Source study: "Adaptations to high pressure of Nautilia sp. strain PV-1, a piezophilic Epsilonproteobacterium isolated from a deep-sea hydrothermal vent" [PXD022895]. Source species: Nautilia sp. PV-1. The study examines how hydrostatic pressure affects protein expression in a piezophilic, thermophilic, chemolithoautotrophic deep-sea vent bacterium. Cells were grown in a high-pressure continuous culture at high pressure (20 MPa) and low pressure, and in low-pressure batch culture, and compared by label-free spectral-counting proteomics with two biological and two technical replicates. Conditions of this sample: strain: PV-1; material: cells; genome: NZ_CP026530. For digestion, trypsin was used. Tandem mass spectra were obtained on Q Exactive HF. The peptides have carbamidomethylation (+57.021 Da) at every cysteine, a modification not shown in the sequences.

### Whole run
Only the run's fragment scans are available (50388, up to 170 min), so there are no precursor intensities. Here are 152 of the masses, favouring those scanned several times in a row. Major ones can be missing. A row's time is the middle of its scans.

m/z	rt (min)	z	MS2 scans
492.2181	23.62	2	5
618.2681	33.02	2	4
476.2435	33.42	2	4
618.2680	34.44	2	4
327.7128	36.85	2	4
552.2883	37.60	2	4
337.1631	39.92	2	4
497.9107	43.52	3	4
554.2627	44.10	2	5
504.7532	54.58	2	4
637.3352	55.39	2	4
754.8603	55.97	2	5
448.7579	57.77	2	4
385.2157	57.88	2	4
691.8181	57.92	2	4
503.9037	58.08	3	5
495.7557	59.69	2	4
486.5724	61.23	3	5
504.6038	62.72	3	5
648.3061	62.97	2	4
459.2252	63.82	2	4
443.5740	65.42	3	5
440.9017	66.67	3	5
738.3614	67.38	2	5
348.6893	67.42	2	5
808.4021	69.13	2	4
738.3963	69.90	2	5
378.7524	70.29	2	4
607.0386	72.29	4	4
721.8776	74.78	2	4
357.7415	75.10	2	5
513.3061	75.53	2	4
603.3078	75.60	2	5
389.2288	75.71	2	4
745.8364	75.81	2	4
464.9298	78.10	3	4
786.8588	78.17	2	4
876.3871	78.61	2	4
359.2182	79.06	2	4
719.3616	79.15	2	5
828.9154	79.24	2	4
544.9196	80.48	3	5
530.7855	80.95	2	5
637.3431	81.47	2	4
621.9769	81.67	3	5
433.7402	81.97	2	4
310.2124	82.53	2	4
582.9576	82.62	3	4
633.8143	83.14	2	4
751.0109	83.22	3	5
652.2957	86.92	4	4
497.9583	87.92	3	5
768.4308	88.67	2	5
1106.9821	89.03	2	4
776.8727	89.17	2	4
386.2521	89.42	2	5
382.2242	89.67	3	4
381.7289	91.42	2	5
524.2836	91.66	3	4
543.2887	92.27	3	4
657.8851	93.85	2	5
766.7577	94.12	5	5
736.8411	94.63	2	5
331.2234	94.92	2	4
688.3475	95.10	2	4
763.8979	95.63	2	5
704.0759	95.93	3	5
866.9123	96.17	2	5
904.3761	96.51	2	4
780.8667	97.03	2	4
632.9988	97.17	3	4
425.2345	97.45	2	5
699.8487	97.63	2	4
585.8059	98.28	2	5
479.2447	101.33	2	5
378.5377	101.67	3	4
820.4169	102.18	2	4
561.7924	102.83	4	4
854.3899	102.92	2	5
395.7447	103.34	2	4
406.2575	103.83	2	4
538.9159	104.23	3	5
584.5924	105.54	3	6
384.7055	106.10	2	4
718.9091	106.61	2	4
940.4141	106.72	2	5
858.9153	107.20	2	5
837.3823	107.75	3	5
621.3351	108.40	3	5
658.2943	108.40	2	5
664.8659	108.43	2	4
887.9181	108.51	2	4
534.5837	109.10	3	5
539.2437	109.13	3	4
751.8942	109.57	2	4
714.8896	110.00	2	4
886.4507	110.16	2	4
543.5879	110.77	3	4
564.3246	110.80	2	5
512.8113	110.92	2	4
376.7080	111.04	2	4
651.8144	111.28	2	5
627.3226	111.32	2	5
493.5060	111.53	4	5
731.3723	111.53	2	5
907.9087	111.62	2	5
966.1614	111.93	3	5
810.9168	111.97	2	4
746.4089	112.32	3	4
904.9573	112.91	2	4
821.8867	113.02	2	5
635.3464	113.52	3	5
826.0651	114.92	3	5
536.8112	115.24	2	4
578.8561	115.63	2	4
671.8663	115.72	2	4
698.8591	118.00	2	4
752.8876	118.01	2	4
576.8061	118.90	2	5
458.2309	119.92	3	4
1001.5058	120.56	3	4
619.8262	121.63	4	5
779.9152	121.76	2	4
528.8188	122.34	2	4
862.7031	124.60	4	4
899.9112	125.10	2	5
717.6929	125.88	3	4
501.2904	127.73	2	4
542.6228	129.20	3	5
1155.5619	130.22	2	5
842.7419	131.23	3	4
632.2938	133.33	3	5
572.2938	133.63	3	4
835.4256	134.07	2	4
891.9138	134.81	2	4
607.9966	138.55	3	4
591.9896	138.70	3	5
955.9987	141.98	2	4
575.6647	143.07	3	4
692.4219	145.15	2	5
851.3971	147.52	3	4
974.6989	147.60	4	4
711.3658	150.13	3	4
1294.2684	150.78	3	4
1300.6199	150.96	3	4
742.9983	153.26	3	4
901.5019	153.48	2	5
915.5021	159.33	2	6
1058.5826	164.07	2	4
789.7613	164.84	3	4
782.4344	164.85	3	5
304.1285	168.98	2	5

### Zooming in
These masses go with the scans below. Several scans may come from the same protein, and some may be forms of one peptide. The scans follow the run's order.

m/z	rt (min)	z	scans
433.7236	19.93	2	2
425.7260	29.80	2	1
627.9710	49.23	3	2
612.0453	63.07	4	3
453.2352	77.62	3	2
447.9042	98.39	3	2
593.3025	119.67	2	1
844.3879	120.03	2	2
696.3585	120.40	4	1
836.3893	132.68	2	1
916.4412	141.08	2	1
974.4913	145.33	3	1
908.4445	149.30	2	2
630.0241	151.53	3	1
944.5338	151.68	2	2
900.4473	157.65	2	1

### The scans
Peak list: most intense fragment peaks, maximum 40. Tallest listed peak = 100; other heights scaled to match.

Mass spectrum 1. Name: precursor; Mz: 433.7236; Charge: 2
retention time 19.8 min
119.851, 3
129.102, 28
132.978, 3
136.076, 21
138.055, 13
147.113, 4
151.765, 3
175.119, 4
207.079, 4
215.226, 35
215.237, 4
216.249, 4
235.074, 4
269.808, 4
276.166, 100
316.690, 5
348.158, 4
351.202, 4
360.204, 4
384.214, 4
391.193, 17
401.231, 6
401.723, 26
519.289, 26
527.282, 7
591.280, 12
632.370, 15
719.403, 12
Proposed peptide: M(+15.99)SIKDTR
Match confidence: 99%
Explained peaks: 175.12 y1, 276.17 y2, 391.19 y3, 519.29 y4, 632.37 y5, 316.69 y5++, 719.40 y6, 360.20 y6++, 235.07 b2, 348.16 b3, 591.28 b5, 351.20 y6-H2O++, 527.28 b5-CH4SO, 207.08 a2, 401.72 p-CH4SO++

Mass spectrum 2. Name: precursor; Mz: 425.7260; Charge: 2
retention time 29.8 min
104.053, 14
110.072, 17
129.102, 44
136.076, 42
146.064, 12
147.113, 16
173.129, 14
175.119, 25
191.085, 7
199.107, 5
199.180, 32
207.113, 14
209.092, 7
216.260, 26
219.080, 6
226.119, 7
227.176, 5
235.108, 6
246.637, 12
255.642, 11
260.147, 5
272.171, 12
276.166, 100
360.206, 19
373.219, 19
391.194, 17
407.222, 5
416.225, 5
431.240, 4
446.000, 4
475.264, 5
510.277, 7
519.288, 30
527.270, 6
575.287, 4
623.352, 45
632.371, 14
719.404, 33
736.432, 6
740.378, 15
Compared with scan 1, the neutral mass is about 16.00 Da lighter. Recurring here: that scan's y1, y2, y3, y4, y5, y6 and y6++. Shifted by that mass: that scan's b2 to 219.08, b5 to 575.29.
Proposed peptide: MSIKDTR
Match confidence: 99%
Explained peaks: 175.12 y1, 276.17 y2, 391.19 y3, 519.29 y4, 260.15 y4++, 632.37 y5, 719.40 y6, 360.21 y6++, 219.08 b2, 575.29 b5, 191.09 a2, 104.05 M immonium

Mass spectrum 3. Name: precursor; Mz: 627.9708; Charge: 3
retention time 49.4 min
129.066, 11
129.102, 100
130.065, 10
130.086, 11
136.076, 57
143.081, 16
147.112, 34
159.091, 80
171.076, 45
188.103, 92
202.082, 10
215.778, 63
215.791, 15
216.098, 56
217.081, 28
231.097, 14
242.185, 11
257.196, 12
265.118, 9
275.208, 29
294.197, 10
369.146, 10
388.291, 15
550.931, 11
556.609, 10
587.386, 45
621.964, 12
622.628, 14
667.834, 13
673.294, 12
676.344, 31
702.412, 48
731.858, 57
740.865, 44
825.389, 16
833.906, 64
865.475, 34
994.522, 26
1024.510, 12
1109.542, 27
Proposed peptide: NTWEDKNAYDEQLKK
Match confidence: 99%
Explained peaks: 147.11 y1, 275.21 y2, 388.29 y3, 994.52 y8, 676.34 y11++, 740.87 y12++, 833.91 y13++, 216.10 b2, 129.10 y1-H2O, 130.09 y1-NH3, 257.20 y2-H2O, 667.83 y11-NH3++, 731.86 y12-H2O++, 825.39 y13-NH3++, 188.10 a2, 621.96 p-H2O+++, 242.19 int LK, 136.08 Y immonium, 159.09 W immonium

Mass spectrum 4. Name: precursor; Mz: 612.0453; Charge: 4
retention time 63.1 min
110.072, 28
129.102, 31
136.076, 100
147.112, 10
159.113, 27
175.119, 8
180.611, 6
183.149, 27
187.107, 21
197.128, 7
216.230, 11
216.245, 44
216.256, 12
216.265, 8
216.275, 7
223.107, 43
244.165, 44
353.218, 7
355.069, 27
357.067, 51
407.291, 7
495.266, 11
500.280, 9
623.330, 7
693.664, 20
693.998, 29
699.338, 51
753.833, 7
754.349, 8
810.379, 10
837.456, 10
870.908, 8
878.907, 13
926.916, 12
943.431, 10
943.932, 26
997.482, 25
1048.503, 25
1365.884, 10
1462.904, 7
Proposed peptide: VSYPIEHIENHECTLQGGHPK
Match confidence: 99%
Explained peaks: 147.11 y1, 244.17 y2, 495.27 y5, 623.33 y6, 837.46 y8, 997.48 y9, 753.83 y13++, 810.38 y14++, 878.91 y15++, 943.43 y16++, 1048.50 y18++, 699.34 y18+++, 187.11 b2, 129.10 y1-H2O, 159.11 a2, 110.07 H immonium, 136.08 Y immonium

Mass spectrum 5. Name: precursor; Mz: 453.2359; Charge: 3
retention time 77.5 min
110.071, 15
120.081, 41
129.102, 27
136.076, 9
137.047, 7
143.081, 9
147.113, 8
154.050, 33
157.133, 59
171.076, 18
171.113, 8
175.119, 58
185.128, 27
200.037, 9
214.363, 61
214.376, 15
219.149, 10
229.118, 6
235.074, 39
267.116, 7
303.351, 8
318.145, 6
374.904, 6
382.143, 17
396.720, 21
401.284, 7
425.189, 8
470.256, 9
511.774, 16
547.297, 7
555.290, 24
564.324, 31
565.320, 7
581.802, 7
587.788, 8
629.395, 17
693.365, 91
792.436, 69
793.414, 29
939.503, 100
Proposed peptide: LASM(+15.99)FVENFKR
Match confidence: 99%
Explained peaks: 175.12 y1, 564.32 y4, 693.37 y5, 792.44 y6, 396.72 y6++, 939.50 y7, 470.26 y7++, 185.13 b2, 547.30 y4-NH3, 157.13 a2, 229.12 int VE, 235.07 int SM(+15.99), 382.14 int SM(+15.99)F, 120.08 F immonium

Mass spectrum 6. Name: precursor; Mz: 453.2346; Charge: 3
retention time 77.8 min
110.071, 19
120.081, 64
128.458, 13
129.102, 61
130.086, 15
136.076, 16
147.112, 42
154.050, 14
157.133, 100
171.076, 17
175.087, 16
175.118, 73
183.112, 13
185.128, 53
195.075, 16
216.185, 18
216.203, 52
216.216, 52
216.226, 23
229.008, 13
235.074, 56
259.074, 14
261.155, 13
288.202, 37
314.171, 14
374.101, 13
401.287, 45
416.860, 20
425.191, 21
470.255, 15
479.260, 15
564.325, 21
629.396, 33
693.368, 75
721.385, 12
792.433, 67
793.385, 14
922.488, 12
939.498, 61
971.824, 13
Same precursor as scan 5 and at about the same time. The peaks in common include that scan's b2, y1, y4, y5, y6, y7 and y7++.
Proposed peptide: LASM(+15.99)FVENFKR
Match confidence: 98%
Explained peaks: 175.12 y1, 564.33 y4, 693.37 y5, 792.43 y6, 939.50 y7, 470.26 y7++, 185.13 b2, 157.13 a2, 235.07 int SM(+15.99), 120.08 F immonium

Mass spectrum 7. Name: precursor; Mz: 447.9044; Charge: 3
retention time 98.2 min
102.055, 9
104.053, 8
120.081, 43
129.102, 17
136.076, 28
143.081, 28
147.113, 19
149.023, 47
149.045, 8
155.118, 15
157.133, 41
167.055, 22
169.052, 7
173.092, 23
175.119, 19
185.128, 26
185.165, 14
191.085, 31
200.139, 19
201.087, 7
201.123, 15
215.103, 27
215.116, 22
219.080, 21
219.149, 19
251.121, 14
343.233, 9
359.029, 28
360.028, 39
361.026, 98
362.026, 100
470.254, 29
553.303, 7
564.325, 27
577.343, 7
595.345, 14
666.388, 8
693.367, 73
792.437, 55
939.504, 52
Relative to scan 6, the neutral mass is about 15.99 Da lighter. Shared peaks include scan 6's b2, y1, y4, y5, y6, y7 and y7++.
Proposed peptide: LASMFVENFKR
Match confidence: 99%
Explained peaks: 175.12 y1, 564.33 y4, 693.37 y5, 792.44 y6, 939.50 y7, 470.25 y7++, 185.13 b2, 157.13 a2, 102.06 E immonium, 104.05 M immonium, 120.08 F immonium

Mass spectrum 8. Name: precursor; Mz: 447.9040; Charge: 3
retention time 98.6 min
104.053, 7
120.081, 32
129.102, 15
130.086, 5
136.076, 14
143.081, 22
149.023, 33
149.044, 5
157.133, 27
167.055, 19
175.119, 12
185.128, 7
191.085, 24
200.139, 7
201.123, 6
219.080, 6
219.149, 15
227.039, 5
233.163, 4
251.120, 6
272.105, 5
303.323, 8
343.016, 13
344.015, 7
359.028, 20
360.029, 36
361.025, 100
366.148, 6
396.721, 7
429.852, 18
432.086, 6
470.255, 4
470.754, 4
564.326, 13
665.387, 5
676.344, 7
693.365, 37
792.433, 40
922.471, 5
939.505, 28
The same precursor as scan 7 and at about the same time. Recurring here: scan 7's b2, y1, y4, y5, y6, y7 and y7++.
Proposed peptide: LASMFVENFKR
Match confidence: 99%
Explained peaks: 175.12 y1, 564.33 y4, 693.37 y5, 792.43 y6, 396.72 y6++, 939.51 y7, 470.26 y7++, 185.13 b2, 676.34 y5-NH3, 922.47 y7-NH3, 157.13 a2, 366.15 int SMF, 104.05 M immonium, 120.08 F immonium, 470.75 y7++ 13C

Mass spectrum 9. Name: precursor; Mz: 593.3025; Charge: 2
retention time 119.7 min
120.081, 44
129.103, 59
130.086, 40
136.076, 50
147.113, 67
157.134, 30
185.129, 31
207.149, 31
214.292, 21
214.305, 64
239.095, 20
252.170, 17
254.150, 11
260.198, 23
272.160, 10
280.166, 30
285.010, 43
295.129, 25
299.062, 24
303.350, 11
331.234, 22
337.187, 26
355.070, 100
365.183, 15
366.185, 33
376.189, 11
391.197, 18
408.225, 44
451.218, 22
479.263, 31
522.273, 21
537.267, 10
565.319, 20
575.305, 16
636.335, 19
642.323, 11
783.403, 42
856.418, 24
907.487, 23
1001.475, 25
Against scan 8, the neutral mass is about 156.10 Da lighter. Recurring here: scan 8's b2. Shifted by that mass: scan 8's y4 to 408.23 (y3 here), y5 to 537.27 (y4 here), y6 to 636.34 (y5 here), y7 to 783.40 (y6 here).
Proposed peptide: LASMFVENFK
Match confidence: 99%
Explained peaks: 147.11 y1, 408.23 y3, 537.27 y4, 636.34 y5, 783.40 y6, 1001.48 y8, 185.13 b2, 272.16 b3, 129.10 y1-H2O, 130.09 y1-NH3, 391.20 y3-NH3, 254.15 b3-H2O, 157.13 a2, 376.19 int FVE, 120.08 F immonium

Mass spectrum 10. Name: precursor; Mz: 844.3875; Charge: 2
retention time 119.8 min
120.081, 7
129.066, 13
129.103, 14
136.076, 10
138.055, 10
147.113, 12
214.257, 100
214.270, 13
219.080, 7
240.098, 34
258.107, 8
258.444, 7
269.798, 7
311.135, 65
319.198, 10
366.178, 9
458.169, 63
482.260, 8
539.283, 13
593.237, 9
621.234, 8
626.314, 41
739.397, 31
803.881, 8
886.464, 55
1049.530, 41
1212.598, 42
Proposed peptide: EQAM(+15.99)YYFLSGYTAK
Match confidence: 99%
Explained peaks: 147.11 y1, 319.20 y3, 482.26 y4, 539.28 y5, 626.31 y6, 739.40 y7, 886.46 y8, 1049.53 y9, 1212.60 y10, 258.11 b2, 129.10 y1-H2O, 240.10 b2-H2O, 311.14 b3-H2O, 458.17 b4-H2O, 621.23 b5-H2O, 219.08 int AM(+15.99), 120.08 F immonium, 136.08 Y immonium

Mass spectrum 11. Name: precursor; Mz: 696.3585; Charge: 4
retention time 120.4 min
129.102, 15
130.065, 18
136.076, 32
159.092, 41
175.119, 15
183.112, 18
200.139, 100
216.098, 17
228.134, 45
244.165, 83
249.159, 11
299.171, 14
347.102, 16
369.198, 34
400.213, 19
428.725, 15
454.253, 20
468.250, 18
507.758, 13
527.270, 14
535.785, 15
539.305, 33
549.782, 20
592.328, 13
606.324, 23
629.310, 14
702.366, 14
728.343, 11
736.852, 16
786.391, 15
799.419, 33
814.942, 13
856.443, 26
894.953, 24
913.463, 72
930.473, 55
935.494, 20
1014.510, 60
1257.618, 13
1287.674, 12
Proposed peptide: no reliable match

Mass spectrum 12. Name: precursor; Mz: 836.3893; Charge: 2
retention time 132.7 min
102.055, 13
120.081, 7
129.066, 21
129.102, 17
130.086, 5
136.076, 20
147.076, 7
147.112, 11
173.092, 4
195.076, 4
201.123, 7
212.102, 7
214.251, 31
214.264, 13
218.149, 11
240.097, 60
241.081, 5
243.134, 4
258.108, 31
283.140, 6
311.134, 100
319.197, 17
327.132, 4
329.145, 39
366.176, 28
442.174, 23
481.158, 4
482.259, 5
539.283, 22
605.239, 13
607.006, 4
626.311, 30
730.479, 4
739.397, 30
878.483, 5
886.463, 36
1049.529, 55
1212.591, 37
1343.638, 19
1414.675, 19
Compared with scan 10, the neutral mass is about 16.00 Da lighter. Shared peaks include scan 10's y3, y4, y5, y6, y7, y8, y9 and y10.
Proposed peptide: EQAMYYFLSGYTAK
Match confidence: 99%
Explained peaks: 147.11 y1, 218.15 y2, 319.20 y3, 482.26 y4, 539.28 y5, 626.31 y6, 739.40 y7, 886.46 y8, 1049.53 y9, 1212.59 y10, 1343.64 y11, 1414.68 y12, 258.11 b2, 329.15 b3, 129.10 y1-H2O, 130.09 y1-NH3, 201.12 y2-NH3, 240.10 b2-H2O, 241.08 b2-NH3, 311.13 b3-H2O, 442.17 b4-H2O, 605.24 b5-H2O, 102.06 a1, 173.09 int TA, 327.13 int YY, 120.08 F immonium, 136.08 Y immonium

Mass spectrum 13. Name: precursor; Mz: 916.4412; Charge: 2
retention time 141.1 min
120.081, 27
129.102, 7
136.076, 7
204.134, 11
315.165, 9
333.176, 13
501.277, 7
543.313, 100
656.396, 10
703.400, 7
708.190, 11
Proposed peptide: GIFTM(+15.99)M(+15.99)NYWLPLEGK
Match confidence: 90%
Explained peaks: 204.13 y2, 333.18 y3, 543.31 y5, 656.40 y6, 129.10 y1-H2O, 315.17 y3-H2O, 120.08 F immonium, 136.08 Y immonium

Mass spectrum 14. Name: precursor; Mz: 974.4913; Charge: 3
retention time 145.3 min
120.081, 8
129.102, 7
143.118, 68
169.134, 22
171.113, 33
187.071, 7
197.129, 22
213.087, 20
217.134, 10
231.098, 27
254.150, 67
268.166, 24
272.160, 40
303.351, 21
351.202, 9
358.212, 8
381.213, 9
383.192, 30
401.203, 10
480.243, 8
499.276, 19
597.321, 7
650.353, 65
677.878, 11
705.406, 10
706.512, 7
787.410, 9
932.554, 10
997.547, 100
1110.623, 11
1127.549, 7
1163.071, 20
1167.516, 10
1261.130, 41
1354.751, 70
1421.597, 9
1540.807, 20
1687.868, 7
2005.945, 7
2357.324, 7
Proposed peptide: GITEPVATFSACFGEPFLPLHPTAYAK
Match confidence: 99%
Explained peaks: 381.21 y3, 650.35 y6, 787.41 y7, 997.55 y9, 499.28 y9++, 1110.62 y10, 1354.75 y12, 677.88 y12++, 1540.81 y14, 1687.87 y15, 1127.55 y20++, 1163.07 y21++, 1261.13 y23++, 171.11 b2, 272.16 b3, 401.20 b4, 597.32 b6, 129.10 y1-H2O, 254.15 b3-H2O, 383.19 b4-H2O, 480.24 b5-H2O, 143.12 a2, 169.13 int PV-CO, 187.07 int GE, 197.13 int PV, 213.09 int TE-H2O, 231.10 int TE, 268.17 int PVA, 358.21 int PFL, 705.41 int PFLPLH, 120.08 F immonium

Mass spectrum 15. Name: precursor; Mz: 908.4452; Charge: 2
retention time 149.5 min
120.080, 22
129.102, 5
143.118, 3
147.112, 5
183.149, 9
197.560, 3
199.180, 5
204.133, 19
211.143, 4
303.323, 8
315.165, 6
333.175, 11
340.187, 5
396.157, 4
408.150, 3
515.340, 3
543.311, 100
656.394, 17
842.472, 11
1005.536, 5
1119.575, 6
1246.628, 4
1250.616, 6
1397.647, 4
Compared with scan 13, the neutral mass is about 15.99 Da lighter. The peaks in common include scan 13's y2, y3, y5 and y6.
Proposed peptide: GIFTM(+15.99)MNYWLPLEGK
Match confidence: 95%
Explained peaks: 147.11 y1, 204.13 y2, 333.18 y3, 543.31 y5, 656.39 y6, 842.47 y7, 1005.54 y8, 1119.58 y9, 1250.62 y10, 1397.65 y11, 129.10 y1-H2O, 315.17 y3-H2O, 143.12 a2, 183.15 int LP-CO, 211.14 int LP, 340.19 int PLE, 396.16 int FTM(+15.99), 120.08 F immonium

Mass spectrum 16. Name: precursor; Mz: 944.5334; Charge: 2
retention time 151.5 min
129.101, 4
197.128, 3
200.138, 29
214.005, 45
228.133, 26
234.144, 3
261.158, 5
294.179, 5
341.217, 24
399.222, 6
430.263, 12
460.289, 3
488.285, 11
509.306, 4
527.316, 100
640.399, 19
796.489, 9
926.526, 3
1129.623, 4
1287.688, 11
Proposed peptide: NIIFLSADAFGVLPPVSK
Match confidence: 99%
Explained peaks: 234.14 y2, 430.26 y4, 527.32 y5, 640.40 y6, 796.49 y8, 1129.62 y11, 1287.69 y13, 228.13 b2, 341.22 b3, 488.29 b4, 129.10 y1-H2O, 509.31 y5-H2O, 926.53 y9-NH3, 200.14 a2, 460.29 a4, 197.13 int PV, 261.16 int IF, 294.18 int PPV

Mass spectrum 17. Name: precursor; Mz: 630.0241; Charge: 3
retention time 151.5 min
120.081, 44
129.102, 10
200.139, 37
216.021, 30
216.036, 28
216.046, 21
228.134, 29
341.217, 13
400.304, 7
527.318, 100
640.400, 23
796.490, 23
The same neutral mass as scan 16, at another charge and at about the same time. The peaks in common include scan 16's b2, b3, y5, y6 and y8.
Proposed peptide: NIIFLSADAFGVLPPVSK
Match confidence: 90%
Explained peaks: 527.32 y5, 640.40 y6, 796.49 y8, 228.13 b2, 341.22 b3, 129.10 y1-H2O, 200.14 a2, 120.08 F immonium

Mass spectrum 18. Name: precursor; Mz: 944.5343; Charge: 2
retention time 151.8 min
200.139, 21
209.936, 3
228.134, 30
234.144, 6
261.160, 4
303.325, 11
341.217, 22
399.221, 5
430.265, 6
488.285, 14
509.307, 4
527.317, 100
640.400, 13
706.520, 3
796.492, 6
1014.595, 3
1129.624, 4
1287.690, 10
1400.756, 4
Same precursor as scan 16 and at about the same time. Shared peaks include scan 16's b4, y2, y4, y5, y6, y8, y11 and y13.
Proposed peptide: NIIFLSADAFGVLPPVSK
Match confidence: 99%
Explained peaks: 234.14 y2, 430.27 y4, 527.32 y5, 640.40 y6, 796.49 y8, 1014.60 y10, 1129.62 y11, 1287.69 y13, 228.13 b2, 341.22 b3, 488.29 b4, 509.31 y5-H2O, 200.14 a2, 261.16 int IF

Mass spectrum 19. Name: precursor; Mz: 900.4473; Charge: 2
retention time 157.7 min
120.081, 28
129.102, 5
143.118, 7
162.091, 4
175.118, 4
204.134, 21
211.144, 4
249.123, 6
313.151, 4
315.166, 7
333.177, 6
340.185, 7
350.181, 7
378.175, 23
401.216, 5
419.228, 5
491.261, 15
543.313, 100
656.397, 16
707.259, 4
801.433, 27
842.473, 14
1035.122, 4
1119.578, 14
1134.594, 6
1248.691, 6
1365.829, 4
Compared with scan 15, this peptide measures about 16.00 Da lighter. The peaks in common include scan 15's y2, y3, y5, y6, y7 and y9.
Proposed peptide: GIFTMMNYWLPLEGK
Match confidence: 99%
Explained peaks: 204.13 y2, 333.18 y3, 543.31 y5, 656.40 y6, 842.47 y7, 1119.58 y9, 419.23 b4, 129.10 y1-H2O, 315.17 y3-H2O, 401.22 b4-H2O, 143.12 a2, 211.14 int LP, 249.12 int FT, 340.19 int PLE, 120.08 F immonium

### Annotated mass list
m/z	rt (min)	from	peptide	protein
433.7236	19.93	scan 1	M(+15.99)SIKDTR	pckA
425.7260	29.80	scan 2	MSIKDTR	pckA
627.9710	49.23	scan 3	NTWEDKNAYDEQLKK	pckA
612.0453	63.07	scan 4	VSYPIEHIENHECTLQGGHPK	pckA
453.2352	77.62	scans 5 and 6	LASM(+15.99)FVENFKR	pckA
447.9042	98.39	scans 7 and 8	LASMFVENFKR	pckA
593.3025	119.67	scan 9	LASMFVENFK	pckA
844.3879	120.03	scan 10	EQAM(+15.99)YYFLSGYTAK	pckA
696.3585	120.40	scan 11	unassigned	-
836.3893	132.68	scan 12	EQAMYYFLSGYTAK	pckA
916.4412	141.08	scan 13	GIFTM(+15.99)M(+15.99)NYWLPLEGK	pckA
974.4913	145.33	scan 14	GITEPVATFSACFGEPFLPLHPTAYAK	pckA
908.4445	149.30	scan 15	GIFTM(+15.99)MNYWLPLEGK	pckA
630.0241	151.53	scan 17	NIIFLSADAFGVLPPVSK	pckA
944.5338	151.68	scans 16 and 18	NIIFLSADAFGVLPPVSK	pckA
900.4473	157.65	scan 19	GIFTMMNYWLPLEGK	pckA

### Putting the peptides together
- Scans 1, 2, 3, 4, 5, 6, 7, 8, 9, 10, 12, 13, 14, 15, 16, 17, 18 and 19: 9 peptides of Phosphoenolpyruvate carboxykinase (ATP) (pckA, B9L7B9, Nautilia profundicola). These scans cover residues 196-210, 316-354, 358-371, 378-404, 435-441 and 483-508 of its 525 residues.